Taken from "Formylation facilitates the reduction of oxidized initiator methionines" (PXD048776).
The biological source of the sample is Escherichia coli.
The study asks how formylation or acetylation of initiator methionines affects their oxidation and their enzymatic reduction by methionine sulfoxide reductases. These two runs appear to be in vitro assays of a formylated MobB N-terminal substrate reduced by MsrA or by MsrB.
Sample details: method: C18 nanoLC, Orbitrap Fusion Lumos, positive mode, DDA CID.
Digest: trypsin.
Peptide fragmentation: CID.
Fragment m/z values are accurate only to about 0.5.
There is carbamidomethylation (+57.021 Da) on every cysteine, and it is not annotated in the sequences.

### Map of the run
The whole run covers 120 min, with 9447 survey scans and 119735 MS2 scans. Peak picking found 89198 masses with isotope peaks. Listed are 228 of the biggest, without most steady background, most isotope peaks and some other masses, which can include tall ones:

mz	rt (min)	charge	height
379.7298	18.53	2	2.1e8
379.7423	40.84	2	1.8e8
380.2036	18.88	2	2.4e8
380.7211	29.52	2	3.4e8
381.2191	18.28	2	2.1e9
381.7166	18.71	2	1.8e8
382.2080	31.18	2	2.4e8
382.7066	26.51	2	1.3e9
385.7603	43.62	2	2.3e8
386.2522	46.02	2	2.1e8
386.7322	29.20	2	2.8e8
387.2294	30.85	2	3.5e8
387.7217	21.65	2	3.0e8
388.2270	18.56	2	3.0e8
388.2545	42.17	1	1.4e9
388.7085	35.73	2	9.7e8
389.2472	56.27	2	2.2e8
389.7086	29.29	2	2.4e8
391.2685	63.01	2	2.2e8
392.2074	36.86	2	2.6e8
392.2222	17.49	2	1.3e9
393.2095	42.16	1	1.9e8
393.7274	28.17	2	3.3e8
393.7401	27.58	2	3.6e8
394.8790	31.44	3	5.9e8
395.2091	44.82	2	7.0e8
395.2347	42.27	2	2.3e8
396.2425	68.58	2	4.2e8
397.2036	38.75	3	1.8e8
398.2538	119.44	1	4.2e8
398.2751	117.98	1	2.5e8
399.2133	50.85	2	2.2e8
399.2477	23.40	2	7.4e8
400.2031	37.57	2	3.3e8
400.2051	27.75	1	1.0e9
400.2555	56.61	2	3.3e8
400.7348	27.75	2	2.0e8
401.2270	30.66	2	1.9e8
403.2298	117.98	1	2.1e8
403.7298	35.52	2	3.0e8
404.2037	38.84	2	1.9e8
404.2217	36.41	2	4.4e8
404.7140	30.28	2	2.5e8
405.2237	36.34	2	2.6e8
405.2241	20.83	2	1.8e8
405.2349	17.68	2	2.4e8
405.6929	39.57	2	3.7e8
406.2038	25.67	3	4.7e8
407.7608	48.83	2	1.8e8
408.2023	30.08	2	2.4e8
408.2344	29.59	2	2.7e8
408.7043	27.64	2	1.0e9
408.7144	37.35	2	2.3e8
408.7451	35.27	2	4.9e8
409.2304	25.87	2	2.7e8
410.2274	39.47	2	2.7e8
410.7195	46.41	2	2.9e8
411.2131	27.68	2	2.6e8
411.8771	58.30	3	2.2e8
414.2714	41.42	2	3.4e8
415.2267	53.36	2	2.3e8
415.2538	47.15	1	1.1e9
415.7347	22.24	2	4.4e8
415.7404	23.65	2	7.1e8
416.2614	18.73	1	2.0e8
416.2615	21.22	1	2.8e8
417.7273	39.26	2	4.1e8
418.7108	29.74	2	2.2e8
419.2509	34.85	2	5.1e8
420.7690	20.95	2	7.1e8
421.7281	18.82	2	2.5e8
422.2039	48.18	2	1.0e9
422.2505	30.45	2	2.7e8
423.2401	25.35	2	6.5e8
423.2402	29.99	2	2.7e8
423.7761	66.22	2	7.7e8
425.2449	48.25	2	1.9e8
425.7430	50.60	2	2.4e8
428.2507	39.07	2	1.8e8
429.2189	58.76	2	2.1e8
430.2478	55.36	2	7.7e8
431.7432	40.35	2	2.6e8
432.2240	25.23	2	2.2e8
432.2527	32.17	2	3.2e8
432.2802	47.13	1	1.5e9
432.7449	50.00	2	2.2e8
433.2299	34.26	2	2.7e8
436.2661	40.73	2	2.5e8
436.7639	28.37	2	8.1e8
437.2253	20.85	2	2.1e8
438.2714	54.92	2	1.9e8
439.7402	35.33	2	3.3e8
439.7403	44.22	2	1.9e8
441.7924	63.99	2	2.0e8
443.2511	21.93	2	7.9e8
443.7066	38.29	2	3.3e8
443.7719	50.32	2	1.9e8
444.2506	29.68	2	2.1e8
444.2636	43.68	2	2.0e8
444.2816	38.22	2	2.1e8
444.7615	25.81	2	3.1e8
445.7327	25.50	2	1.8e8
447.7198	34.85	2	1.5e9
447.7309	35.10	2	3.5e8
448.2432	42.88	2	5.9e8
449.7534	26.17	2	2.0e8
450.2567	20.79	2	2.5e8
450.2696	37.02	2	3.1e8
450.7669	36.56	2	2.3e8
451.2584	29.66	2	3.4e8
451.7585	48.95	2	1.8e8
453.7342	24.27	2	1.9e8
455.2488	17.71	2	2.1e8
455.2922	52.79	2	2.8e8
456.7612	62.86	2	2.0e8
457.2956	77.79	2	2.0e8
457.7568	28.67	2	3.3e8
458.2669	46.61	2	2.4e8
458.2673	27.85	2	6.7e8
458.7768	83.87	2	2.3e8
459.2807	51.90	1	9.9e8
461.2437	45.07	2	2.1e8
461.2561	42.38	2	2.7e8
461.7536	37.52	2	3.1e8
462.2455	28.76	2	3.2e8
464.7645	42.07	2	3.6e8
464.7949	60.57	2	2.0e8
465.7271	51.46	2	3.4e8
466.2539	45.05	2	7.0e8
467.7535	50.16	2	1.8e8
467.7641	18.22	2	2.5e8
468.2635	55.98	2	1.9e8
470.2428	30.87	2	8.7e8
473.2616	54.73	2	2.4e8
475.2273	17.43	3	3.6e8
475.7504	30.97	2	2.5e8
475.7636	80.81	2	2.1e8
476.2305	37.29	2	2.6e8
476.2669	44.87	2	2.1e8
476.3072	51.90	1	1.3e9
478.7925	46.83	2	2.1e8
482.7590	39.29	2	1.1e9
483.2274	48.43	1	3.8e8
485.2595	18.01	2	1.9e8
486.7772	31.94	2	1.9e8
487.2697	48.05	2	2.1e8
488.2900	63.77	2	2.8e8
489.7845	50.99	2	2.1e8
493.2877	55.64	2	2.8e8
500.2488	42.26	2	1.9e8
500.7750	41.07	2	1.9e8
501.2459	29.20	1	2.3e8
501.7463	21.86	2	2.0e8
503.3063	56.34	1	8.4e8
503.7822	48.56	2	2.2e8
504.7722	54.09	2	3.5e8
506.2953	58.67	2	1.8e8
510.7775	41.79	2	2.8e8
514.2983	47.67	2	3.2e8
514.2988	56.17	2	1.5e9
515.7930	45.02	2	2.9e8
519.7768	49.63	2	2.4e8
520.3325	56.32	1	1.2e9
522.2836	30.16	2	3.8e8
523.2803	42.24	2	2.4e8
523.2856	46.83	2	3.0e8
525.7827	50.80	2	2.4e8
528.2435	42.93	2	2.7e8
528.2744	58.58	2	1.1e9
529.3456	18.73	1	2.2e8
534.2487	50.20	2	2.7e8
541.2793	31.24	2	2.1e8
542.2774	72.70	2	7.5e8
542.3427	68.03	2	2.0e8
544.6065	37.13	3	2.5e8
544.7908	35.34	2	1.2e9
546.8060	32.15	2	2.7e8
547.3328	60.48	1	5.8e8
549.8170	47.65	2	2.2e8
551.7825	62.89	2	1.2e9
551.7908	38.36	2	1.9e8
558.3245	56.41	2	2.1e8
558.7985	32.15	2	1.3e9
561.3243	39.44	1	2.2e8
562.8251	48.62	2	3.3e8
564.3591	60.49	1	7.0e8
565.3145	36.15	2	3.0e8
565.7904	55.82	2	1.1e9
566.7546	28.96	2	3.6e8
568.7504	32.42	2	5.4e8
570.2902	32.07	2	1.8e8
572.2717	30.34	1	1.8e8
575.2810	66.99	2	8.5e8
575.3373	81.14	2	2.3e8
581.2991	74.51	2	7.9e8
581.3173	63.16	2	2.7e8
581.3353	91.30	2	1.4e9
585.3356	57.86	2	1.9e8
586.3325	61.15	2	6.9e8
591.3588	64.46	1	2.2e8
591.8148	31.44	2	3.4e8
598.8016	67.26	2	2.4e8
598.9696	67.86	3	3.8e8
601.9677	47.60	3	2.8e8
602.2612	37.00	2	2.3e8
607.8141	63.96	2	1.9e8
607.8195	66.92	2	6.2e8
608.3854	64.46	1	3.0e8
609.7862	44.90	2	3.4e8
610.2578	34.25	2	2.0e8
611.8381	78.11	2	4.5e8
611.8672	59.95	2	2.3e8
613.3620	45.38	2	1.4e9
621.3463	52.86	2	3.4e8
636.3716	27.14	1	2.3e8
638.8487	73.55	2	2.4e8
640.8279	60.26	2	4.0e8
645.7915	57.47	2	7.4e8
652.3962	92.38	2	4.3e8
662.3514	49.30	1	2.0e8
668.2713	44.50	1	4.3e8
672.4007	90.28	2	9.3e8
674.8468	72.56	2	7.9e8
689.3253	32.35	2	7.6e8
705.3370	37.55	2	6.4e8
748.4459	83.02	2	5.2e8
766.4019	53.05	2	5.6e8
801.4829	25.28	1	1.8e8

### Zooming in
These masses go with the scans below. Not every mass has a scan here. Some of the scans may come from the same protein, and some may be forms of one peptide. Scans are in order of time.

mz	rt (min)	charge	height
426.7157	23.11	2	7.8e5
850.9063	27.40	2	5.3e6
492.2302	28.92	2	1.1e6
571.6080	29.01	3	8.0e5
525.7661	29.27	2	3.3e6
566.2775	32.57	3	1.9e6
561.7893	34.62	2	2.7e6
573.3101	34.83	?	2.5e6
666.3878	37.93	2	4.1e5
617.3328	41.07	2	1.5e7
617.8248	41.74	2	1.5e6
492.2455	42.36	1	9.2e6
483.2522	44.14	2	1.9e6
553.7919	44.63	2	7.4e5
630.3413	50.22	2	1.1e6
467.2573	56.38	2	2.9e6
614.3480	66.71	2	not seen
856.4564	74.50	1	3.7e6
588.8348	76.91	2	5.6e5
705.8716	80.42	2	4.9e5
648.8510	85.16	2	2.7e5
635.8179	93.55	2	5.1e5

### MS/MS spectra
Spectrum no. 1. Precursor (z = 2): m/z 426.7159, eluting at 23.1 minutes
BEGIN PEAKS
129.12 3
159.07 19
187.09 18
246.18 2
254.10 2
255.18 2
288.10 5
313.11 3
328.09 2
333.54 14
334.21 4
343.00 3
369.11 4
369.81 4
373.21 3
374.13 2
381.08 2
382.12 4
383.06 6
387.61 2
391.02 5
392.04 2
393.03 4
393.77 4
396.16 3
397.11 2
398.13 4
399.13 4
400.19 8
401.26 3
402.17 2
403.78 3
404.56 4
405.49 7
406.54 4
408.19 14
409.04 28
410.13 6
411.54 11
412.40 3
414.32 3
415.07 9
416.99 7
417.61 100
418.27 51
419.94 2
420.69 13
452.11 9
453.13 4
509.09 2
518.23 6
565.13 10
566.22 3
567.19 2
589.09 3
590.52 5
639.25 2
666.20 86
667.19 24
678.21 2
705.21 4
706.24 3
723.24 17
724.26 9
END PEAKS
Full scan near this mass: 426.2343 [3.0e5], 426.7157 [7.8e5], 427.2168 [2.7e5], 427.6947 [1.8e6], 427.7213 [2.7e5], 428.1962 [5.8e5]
First choice: SVTGM(diox)VAR, 90%
Protein: Phosphoribosylformylglycinamidine synthase (purL, P15254)
Explained peaks: a2+ at 159.07, b2+ at 187.09, y2+ at 246.18, b3+ at 288.10, y6++ at 333.54, prec-H2O++ at 417.61, y5+ at 565.13, y5+ iso1 at 566.22, y6+ at 666.20, y6+ iso1 at 667.19, b7+ at 678.21

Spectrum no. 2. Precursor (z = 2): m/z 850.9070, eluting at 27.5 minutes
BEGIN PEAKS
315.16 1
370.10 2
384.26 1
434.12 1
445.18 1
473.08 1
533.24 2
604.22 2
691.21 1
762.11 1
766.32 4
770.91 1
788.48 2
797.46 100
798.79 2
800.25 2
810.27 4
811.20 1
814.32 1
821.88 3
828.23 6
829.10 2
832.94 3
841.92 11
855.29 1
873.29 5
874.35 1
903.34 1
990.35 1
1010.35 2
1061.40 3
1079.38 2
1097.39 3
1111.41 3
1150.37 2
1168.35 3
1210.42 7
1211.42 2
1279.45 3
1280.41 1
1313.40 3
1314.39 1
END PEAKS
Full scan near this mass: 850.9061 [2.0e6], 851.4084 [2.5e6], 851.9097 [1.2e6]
First choice: unknown

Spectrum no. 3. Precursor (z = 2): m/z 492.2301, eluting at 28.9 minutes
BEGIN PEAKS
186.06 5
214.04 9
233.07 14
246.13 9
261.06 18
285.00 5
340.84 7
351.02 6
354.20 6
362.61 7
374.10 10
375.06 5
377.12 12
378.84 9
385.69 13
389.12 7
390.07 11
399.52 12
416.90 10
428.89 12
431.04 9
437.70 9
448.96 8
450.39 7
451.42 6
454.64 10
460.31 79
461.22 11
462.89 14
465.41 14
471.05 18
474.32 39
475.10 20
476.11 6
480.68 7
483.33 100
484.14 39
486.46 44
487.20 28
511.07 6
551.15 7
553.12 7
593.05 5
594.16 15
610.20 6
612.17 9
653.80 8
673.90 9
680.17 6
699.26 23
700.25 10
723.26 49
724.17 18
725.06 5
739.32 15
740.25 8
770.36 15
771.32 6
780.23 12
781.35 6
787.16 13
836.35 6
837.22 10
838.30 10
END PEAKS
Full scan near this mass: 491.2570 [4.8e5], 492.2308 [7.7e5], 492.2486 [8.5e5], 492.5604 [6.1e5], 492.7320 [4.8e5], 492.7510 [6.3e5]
First choice: M(ox)LEM(diox)GLNK, 90%
Protein: Asparagine--tRNA ligase (asnS, P0A8M0)
Explained peaks: a2+ at 233.07, y2+ or b2+ at 261.06, y3+ at 374.10, b3+ at 390.07, prec-H2O++ at 483.33, b4+ at 553.12, y5+ at 594.16, b5+ at 610.20, y6+ at 723.26, y6+ iso1 at 724.17, y7+ at 836.35, b7+ at 837.22

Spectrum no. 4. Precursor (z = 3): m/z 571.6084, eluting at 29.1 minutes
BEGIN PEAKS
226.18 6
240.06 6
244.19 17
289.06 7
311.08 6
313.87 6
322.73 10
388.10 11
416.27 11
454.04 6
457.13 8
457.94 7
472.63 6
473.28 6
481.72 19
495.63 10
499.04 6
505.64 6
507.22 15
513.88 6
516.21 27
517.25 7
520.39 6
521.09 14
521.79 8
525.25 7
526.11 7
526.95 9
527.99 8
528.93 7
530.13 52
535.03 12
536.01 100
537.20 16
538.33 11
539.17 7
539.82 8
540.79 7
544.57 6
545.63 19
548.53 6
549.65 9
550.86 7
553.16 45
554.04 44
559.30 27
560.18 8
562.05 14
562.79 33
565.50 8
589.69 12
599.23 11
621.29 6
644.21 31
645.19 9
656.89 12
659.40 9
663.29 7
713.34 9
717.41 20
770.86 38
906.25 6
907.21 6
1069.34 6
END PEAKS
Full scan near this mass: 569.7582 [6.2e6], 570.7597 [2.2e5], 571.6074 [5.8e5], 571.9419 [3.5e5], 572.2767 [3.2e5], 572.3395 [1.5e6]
First choice: no confident match

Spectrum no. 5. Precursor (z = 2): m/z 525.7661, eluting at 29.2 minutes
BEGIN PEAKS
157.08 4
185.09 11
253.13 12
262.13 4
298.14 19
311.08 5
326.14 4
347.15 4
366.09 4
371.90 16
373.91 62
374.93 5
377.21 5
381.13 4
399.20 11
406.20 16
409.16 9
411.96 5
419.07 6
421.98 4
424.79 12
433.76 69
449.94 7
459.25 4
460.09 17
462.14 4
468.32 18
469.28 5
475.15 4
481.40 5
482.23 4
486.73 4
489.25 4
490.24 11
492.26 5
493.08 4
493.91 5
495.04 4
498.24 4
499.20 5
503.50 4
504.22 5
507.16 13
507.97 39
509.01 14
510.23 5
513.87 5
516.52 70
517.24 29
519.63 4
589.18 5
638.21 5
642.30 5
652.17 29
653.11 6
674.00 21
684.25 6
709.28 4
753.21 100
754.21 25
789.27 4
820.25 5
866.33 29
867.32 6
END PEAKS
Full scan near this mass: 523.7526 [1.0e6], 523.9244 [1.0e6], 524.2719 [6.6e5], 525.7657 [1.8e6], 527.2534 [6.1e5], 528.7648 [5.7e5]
First choice: ALITQDM(ox)SR, 99%
Protein: Putative acid--amine ligase YgiC (ygiC, P0ADT7)
Explained peaks: b2+ at 185.09, y2+ at 262.13, b3+ at 298.14, b4-H2O+ at 381.13, b4+ at 399.20, y3+ at 409.16, y7-H2O++ at 424.79, y7++ at 433.76, y8++ at 490.24, y4-NH3+ at 507.16, prec-H2O++ at 516.52, b6+ at 642.30, y5+ at 652.17, y5+ iso1 at 653.11, y6+ at 753.21, y6+ iso1 at 754.21, b7+ at 789.27, y7+ at 866.33, y7+ iso1 at 867.32

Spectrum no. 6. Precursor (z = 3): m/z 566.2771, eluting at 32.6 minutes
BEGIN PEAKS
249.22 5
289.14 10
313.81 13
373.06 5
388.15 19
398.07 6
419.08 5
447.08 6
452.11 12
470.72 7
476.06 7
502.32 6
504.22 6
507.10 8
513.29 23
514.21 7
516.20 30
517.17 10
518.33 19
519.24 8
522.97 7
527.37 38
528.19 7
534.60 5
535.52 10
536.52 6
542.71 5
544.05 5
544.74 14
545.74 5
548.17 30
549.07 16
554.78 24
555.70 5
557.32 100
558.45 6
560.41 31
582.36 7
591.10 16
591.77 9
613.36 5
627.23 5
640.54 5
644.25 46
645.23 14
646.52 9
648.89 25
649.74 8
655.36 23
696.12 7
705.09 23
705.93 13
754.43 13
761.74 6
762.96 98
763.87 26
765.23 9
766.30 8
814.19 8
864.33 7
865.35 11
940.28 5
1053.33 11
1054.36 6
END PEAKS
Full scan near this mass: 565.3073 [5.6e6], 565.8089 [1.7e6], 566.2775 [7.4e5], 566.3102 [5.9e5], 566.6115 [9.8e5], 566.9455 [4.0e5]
First choice: ATDIAHNCGLQQVNR, 99%
Protein: Phosphoribosylformylglycinamidine synthase (purL, P15254)
Explained peaks: y2+ at 289.14, y3+ at 388.15, y4+ at 516.20, y4+ iso1 at 517.17, b10-H2O++ at 518.33, b10++ at 527.37, y9++ at 544.74, prec-H2O+++ at 560.41, b11++ at 591.77, y10++ at 613.36, y5-NH3+ at 627.23, y5+ at 644.25, y5+ iso1 at 645.23, y11++ at 648.89, b12++ at 655.36, b13++ or y12++ at 705.09, b14++ at 761.74, y13++ at 762.96, y7+ at 814.19, b8-H2O+ at 865.35, b9+ at 940.28, b10+ at 1053.33, b10+ iso1 at 1054.36

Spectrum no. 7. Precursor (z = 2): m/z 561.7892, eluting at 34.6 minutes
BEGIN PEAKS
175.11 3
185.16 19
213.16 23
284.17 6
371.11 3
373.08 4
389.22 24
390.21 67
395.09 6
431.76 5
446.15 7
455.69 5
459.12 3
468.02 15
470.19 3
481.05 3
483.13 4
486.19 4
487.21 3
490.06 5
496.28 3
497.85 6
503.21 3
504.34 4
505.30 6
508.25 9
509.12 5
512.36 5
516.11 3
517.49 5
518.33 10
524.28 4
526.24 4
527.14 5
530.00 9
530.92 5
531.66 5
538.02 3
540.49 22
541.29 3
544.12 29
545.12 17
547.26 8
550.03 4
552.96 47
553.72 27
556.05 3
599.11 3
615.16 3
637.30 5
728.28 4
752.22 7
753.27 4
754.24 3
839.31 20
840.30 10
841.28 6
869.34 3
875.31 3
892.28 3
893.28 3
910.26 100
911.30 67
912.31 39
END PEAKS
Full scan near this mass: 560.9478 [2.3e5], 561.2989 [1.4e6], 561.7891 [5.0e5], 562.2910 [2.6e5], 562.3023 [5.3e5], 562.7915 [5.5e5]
First choice: VIASDELM(ox)TK, 99%
Protein: Putative acid--amine ligase YgiC (ygiC, P0ADT7)
Explained peaks: a2+ at 185.16, b2+ at 213.16, b3+ at 284.17, b4+ at 371.11, y3+ at 395.09, y8++ at 455.69, b5+ at 486.19, y4+ at 508.25, prec-H2O++ at 552.96, b6+ at 615.16, y5+ at 637.30, b7+ at 728.28, y6+ at 752.22, y6+ iso1 at 753.27, y7+ at 839.31, y7+ iso1 at 840.30, b8+ at 875.31, y8-H2O+ at 892.28, y8+ at 910.26, y8+ iso1 at 911.30

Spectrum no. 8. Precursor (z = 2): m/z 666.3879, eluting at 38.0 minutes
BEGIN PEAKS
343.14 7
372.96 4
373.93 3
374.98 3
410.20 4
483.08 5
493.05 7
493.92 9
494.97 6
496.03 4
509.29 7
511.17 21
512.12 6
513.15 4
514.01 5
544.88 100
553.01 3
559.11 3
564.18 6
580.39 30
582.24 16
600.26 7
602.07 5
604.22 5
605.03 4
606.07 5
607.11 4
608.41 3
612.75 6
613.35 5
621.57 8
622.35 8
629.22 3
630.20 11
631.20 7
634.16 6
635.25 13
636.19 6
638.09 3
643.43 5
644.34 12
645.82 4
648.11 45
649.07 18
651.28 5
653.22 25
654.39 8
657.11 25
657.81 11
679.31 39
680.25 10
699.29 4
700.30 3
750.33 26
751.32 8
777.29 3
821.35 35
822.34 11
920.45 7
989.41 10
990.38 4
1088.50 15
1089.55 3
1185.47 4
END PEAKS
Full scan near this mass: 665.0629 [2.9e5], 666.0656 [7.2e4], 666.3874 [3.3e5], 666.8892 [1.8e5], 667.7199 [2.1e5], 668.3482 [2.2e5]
First choice: TAAPAVAAPAPAPVK, 99%
Protein: Maltose operon periplasmic protein (malM, P03841)
Explained peaks: y3+ at 343.14, y5+ or b6+ at 511.17, y12++ at 544.88, y13++ at 580.39, y6+ or b7+ at 582.24, b8-H2O+ at 635.25, b8-H2O+ iso1 at 636.19, b8+ at 653.22, b8+ iso1 at 654.39, prec-H2O++ at 657.11, y7+ at 679.31, y7+ iso1 at 680.25, y8+ or b9+ at 750.33, y9+ at 821.35, y9+ iso1 at 822.34, y10+ at 920.45, b12+ at 989.41, b12+ iso1 at 990.38, y12+ at 1088.50, y12+ iso1 at 1089.55, b14+ at 1185.47

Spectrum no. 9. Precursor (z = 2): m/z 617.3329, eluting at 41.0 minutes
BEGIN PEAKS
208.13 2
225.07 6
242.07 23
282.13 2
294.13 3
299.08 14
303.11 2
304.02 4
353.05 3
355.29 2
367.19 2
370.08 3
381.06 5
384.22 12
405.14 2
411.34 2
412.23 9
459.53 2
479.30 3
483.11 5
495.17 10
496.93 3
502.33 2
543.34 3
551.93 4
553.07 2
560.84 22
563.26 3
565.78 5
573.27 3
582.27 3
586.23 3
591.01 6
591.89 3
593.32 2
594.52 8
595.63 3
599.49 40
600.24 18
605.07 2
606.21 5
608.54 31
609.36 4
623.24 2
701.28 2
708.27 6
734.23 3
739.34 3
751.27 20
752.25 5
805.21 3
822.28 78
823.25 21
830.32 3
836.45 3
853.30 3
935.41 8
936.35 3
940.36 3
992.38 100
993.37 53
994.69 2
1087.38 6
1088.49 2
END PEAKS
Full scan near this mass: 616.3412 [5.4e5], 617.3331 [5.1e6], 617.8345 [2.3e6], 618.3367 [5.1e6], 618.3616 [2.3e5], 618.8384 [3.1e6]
First choice: LQGIAQQNSFK, 99%
Protein: Glutamate decarboxylase beta (gadB, P69911) (or a close relative)
Explained peaks: b2-NH3+ at 225.07, b2+ at 242.07, b3-NH3+ at 282.13, y2+ at 294.13, b3+ at 299.08, y3+ at 381.06, a4+ at 384.22, b4+ at 412.23, b5+ at 483.11, y4+ at 495.17, y10++ at 560.84, b6-H2O+ at 593.32, y5-NH3+ at 606.21, prec-H2O++ at 608.54, y5+ at 623.24, y6-NH3+ at 734.23, b7+ at 739.34, y6+ at 751.27, y6+ iso1 at 752.25, y7-NH3+ at 805.21, y7+ at 822.28, y7+ iso1 at 823.25, b8+ at 853.30, y8+ at 935.41, y8+ iso1 at 936.35, b9+ at 940.36, y9+ at 992.38, y9+ iso1 at 993.37, b10+ at 1087.38, b10+ iso1 at 1088.49

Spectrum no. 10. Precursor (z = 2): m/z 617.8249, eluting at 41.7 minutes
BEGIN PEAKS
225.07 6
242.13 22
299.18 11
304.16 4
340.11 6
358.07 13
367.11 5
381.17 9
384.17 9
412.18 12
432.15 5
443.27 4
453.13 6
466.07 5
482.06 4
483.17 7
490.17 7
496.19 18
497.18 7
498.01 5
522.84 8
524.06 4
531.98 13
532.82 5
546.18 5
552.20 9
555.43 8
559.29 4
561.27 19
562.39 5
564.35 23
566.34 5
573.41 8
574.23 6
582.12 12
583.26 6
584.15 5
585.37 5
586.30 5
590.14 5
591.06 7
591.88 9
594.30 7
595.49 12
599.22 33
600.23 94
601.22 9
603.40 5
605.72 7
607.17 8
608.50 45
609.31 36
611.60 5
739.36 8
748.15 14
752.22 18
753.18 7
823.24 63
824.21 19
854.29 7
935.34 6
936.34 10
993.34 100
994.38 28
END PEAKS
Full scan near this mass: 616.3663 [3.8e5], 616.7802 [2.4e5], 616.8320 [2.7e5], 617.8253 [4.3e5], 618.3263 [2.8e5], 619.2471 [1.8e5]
Relative to scan 9, this peptide measures about 0.98 Da heavier. Shared peaks include that scan's b2+, b3+, b4+, b5+, b7+, y3+ and y10++.
First choice: LQGIAQQN(deam)SFK, 99%
Protein: Glutamate decarboxylase beta (gadB, P69911) (or a close relative)
Explained peaks: b2-NH3+ at 225.07, b2+ at 242.13, b3+ at 299.18, y3+ at 381.17, a4+ at 384.17, b4+ at 412.18, b5+ at 483.17, y4+ at 496.19, y10-H2O++ at 552.20, y10++ at 561.27, b6-NH3+ at 594.30, y5-NH3+ at 607.17, prec-H2O++ at 608.50, b7+ at 739.36, y6+ at 752.22, y6+ iso1 at 753.18, y7+ at 823.24, y7+ iso1 at 824.21, b8+ at 854.29, y8+ at 936.34, y9+ at 993.34, y9+ iso1 at 994.38

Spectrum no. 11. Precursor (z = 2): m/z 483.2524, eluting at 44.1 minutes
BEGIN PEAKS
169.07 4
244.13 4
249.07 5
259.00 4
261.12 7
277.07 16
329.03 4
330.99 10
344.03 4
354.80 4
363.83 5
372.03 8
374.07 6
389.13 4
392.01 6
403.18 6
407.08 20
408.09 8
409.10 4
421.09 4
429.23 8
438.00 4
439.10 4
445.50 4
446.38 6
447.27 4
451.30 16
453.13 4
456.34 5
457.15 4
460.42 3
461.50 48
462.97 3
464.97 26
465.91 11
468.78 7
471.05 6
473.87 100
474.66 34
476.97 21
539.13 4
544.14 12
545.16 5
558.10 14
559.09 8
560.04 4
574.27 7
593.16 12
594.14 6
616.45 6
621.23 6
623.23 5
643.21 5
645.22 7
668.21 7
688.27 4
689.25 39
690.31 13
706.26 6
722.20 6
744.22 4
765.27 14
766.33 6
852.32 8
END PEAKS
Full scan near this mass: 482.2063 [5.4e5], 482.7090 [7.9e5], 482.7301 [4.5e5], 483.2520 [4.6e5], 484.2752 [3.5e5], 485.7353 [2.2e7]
First choice: LM(diox)DLSINK, 90%
Protein: Glutamate decarboxylase beta (gadB, P69911) (or a close relative)
Explained peaks: a2+ at 249.07, b2-H2O+ at 259.00, y2+ at 261.12, b2+ at 277.07, b3+ at 392.01, prec-H2O++ at 473.87, y6+ at 689.25, y6+ iso1 at 690.31, y7+ at 852.32

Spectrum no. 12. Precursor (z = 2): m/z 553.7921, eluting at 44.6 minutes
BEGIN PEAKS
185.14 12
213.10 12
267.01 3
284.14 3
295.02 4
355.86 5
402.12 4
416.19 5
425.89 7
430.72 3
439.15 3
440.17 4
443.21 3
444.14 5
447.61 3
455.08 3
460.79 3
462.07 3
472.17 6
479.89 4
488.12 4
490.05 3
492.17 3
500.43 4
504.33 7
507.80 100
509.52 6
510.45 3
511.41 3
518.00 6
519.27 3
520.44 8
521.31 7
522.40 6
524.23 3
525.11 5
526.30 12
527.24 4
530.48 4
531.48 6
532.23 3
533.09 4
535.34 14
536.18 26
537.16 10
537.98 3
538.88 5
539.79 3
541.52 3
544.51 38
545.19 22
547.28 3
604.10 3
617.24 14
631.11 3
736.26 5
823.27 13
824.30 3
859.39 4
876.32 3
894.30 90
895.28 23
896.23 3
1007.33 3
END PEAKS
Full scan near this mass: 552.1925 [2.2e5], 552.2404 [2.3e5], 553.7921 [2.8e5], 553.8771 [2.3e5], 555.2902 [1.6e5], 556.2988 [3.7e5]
Relative to scan 7, the neutral mass is about 15.99 Da lighter. Recurring here: scan 7's b2+ and b3+. Shifted by that mass: that scan's b8+ to 859.39, y4+ to 492.17, y6+ to 736.26, y7+ to 823.27, y8+ to 894.30.
First choice: VIASDELMTK, 99%
Protein: Putative acid--amine ligase YgiC (ygiC, P0ADT7)
Explained peaks: a2+ at 185.14, b2+ at 213.10, b3+ at 284.14, y4+ at 492.17, prec-H2O++ at 544.51, y6+ at 736.26, y7+ at 823.27, y7+ iso1 at 824.30, b8+ at 859.39, y8-H2O+ at 876.32, y8+ at 894.30, y8+ iso1 at 895.28, y9+ at 1007.33

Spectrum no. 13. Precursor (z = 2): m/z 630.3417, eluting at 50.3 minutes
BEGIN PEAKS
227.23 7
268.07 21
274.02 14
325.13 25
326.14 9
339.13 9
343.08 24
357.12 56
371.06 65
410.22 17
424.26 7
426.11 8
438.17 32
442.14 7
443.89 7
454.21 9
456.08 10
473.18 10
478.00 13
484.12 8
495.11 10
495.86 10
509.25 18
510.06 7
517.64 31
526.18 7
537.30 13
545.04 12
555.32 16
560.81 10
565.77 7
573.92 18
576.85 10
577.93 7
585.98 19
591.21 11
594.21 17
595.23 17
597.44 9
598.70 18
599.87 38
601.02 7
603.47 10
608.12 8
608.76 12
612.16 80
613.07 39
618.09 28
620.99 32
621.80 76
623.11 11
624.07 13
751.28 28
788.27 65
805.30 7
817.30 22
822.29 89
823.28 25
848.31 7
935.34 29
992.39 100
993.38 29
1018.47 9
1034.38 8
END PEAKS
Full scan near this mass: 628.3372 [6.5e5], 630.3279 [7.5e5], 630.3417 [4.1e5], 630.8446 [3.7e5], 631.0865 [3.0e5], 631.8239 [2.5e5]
Against scan 9, the neutral mass is about 26.02 Da heavier. The peaks in common include that scan's y4+, y5+, y6+, y7+, y8+, y9+ and y10++. Shifted by that mass: scan 9's b2+ to 268.07, b3+ to 325.13, b4+ to 438.17, b5+ to 509.25.
First choice: (+26)-LQGIAQQNSFK, 85%
Protein: Glutamate decarboxylase beta (gadB, P69911) (or a close relative)
Explained peaks: b2+ at 268.07, b3+ at 325.13, a4+ at 410.22, b4+ at 438.17, y4+ at 495.11, b5+ at 509.25, b5+ iso1 at 510.06, y10++ at 560.81, prec-H2O++ at 620.99, y5+ at 623.11, y6+ at 751.28, y7-NH3+ at 805.30, y7+ at 822.29, y7+ iso1 at 823.28, y8+ at 935.34, y9+ at 992.39, y9+ iso1 at 993.38

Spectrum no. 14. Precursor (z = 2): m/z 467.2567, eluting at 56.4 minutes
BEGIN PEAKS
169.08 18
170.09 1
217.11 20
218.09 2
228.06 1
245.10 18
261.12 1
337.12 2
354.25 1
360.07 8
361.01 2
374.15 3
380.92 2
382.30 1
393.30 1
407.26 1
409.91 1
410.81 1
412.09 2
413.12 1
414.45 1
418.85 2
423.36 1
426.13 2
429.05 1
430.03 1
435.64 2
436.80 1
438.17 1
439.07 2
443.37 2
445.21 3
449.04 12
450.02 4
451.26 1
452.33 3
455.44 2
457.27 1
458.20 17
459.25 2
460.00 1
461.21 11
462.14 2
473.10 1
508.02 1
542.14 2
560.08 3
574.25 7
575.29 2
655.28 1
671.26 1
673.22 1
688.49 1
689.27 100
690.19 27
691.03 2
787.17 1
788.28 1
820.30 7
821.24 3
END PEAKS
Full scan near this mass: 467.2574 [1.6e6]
Relative to scan 11, the neutral mass is about 31.99 Da lighter. Recurring here: that scan's y6+. Moved by the same mass: that scan's b2+ to 245.10, b3+ to 360.07, y7+ to 820.30.
First choice: LMDLSINK, 99%
Protein: Glutamate decarboxylase beta (gadB, P69911) (or a close relative)
Explained peaks: a2+ at 217.11, b2+ at 245.10, b3+ at 360.07, b3+ iso1 at 361.01, y3+ at 374.15, a4+ at 445.21, prec-H2O++ at 458.20, y4+ at 461.21, y4+ iso1 at 462.14, b5+ at 560.08, y5+ at 574.25, y5+ iso1 at 575.29, y6+ at 689.27, y6+ iso1 at 690.19, y7+ at 820.30, y7+ iso1 at 821.24

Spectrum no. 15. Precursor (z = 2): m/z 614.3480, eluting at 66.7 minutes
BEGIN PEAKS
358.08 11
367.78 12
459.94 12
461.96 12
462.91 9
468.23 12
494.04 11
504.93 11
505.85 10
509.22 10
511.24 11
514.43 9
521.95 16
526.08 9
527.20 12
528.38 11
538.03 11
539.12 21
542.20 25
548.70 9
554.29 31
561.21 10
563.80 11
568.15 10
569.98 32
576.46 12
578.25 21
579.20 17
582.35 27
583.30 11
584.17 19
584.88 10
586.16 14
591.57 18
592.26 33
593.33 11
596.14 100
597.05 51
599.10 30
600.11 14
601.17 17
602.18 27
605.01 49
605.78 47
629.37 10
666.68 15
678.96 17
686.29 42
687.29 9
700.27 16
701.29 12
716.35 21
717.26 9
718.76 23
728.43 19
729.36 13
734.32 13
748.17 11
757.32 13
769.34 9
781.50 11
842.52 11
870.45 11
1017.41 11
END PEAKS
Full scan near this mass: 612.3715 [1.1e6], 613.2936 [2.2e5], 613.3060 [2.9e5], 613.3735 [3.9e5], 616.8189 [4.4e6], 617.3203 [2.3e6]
First choice: PIM(ox)LAGGIGNIR, 99%
Protein: Phosphoribosylformylglycinamidine synthase (purL, P15254)
Explained peaks: b3+ at 358.08, b5+ at 542.20, y5-H2O+ at 554.29, b6+ at 599.10, b6+ iso1 at 600.11, prec-H2O++ at 605.01, y6+ at 629.37, y7+ at 686.29, y7+ iso1 at 687.29, y8+ at 757.32, b8+ at 769.34, y9+ at 870.45, y10+ at 1017.41

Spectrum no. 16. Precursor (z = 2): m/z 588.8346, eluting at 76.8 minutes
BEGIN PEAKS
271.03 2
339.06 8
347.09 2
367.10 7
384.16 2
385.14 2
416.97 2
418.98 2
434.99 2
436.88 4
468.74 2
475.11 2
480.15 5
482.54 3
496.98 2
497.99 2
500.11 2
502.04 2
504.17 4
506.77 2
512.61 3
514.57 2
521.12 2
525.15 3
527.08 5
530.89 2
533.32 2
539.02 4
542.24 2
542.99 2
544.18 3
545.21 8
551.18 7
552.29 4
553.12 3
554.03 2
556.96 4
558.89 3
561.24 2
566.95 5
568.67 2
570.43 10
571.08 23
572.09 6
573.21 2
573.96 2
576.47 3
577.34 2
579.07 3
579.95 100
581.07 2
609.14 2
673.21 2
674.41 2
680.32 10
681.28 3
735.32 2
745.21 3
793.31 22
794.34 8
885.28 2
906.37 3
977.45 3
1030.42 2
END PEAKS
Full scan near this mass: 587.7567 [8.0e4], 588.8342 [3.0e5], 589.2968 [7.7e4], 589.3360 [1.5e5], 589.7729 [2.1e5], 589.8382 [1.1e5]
First choice: QAAILEYLQK, 99%
Protein: Glucitol operon repressor (srlR, P15082)
Explained peaks: b4-NH3+ at 367.10, b4+ at 384.16, y4+ at 551.18, prec-H2O++ at 579.95, b6-NH3+ at 609.14, y5+ at 680.32, y5+ iso1 at 681.28, y6+ at 793.31, y6+ iso1 at 794.34, b8-NH3+ at 885.28, y7+ at 906.37, y8+ at 977.45

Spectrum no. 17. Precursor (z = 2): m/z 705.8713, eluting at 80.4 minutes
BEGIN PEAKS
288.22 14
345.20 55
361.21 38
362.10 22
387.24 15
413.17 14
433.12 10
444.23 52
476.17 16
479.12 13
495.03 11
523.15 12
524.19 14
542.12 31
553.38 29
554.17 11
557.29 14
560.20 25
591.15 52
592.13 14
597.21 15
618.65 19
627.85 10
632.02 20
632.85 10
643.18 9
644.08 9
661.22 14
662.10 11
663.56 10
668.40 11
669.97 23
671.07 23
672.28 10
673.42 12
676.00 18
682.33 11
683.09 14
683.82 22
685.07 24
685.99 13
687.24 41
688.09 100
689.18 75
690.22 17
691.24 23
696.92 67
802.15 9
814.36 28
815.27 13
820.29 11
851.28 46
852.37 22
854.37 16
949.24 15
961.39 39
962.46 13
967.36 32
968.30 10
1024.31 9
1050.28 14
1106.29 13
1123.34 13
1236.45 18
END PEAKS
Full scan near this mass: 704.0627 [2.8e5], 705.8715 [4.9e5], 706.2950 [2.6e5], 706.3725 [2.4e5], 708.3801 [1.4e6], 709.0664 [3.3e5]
First choice: SSFQFEQIGVIR, 99%
Protein: tRNA (adenine(37)-N6)-methyltransferase (trmO, P28634)
Explained peaks: y2+ at 288.22, y3+ at 387.24, b4-NH3+ at 433.12, y4+ at 444.23, y5+ at 557.29, b5+ at 597.21, prec-H2O++ at 696.92, y7+ at 814.36, y7+ iso1 at 815.27, b7+ at 854.37, y8+ at 961.39, y8+ iso1 at 962.46, b8+ at 967.36, b8+ iso1 at 968.30, b9+ at 1024.31, b10+ at 1123.34, b11+ or y10+ at 1236.45

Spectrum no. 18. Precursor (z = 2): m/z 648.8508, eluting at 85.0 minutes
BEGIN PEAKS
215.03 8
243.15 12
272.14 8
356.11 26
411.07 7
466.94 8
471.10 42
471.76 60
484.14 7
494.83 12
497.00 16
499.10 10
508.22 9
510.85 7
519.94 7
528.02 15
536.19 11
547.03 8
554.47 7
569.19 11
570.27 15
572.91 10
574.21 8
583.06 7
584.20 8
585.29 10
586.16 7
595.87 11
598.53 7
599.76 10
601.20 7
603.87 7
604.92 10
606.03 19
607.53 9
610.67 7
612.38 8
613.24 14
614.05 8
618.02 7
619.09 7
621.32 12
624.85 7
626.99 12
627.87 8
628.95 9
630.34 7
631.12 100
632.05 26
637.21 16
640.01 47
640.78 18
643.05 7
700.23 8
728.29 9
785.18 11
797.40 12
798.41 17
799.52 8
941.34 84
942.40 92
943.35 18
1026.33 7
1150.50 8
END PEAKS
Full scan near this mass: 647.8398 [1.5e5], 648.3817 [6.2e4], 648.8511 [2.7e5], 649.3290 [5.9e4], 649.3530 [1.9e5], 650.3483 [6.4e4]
First choice: ELIPGSELWPR, 35%
Protein: Phosphoribosylformylglycinamidine synthase (purL, P15254), if the peptide is right
Explained peaks: a2+ at 215.03, b2+ at 243.15, y2+ at 272.14, b3+ at 356.11, y8++ at 471.10, y9++ at 528.02, y10++ at 584.20, prec-H2O++ at 640.01, y5+ at 700.23, y8+ at 941.34, y10-NH3+ at 1150.50

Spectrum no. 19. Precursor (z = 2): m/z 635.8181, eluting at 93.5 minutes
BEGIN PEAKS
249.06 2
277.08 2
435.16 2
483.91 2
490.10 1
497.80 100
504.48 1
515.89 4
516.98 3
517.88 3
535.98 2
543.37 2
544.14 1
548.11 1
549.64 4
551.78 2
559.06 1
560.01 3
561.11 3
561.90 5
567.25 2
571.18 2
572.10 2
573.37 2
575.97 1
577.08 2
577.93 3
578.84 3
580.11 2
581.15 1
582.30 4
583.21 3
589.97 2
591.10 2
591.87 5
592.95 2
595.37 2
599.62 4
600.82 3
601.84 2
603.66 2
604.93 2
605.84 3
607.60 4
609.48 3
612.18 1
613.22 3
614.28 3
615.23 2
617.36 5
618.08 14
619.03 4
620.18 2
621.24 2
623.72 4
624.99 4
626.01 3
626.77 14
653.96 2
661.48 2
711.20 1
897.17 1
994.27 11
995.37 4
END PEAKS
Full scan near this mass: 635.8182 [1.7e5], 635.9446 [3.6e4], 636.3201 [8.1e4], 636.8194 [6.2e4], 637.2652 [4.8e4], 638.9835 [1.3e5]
First choice: LYPWEFM(ox)LR, 98%
Protein: Putative acid--amine ligase YgiC (ygiC, P0ADT7)
Explained peaks: a2+ at 249.06, y7++ at 497.80, b4+ at 560.01, prec-H2O++ at 626.77, y7+ at 994.27, y7+ iso1 at 995.37

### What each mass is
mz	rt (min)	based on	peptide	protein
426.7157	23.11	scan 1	SVTGM(diox)VAR	purL
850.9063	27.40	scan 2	no label	-
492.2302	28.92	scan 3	M(ox)LEM(diox)GLNK	asnS
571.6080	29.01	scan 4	no label	-
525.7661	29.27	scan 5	ALITQDM(ox)SR	ygiC
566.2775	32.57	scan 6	ATDIAHNCGLQQVNR	purL
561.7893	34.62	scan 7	VIASDELM(ox)TK	ygiC
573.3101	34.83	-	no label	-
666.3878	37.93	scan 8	TAAPAVAAPAPAPVK	malM
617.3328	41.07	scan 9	LQGIAQQNSFK	gadB (or a close relative)
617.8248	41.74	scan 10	LQGIAQQN(deam)SFK	gadB (or a close relative)
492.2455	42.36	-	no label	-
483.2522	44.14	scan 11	LM(diox)DLSINK	gadB (or a close relative)
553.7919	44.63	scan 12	VIASDELMTK	ygiC
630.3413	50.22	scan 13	(+26)-LQGIAQQNSFK	gadB (or a close relative)
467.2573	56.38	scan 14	LMDLSINK	gadB (or a close relative)
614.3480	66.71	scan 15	PIM(ox)LAGGIGNIR	purL
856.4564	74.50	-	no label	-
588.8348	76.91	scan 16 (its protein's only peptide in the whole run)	QAAILEYLQK	srlR (rests on one peptide)
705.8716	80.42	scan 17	SSFQFEQIGVIR	trmO
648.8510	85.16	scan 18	ELIPGSELWPR (only a guess)	purL, if the peptide is right
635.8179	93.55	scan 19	LYPWEFM(ox)LR	ygiC

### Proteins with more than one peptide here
- Scans 1, 6 and 15: 3 peptides of Phosphoribosylformylglycinamidine synthase (purL, P15254). These scans cover residues 91-105, 410-421 and 659-666 of its 1295 residues. Scan 18 may belong here too.
- Scans 5, 7, 12 and 19: 3 peptides of Putative acid--amine ligase YgiC (ygiC, P0ADT7). These scans cover residues 66-75, 233-241 and 370-378 of its 386 residues.
- Scans 9, 10, 11, 13 and 14: 2 peptides of Glutamate decarboxylase beta (gadB, P69911). These scans cover residues 75-82 and 454-464 of its 466 residues. Each could also come from a close relative.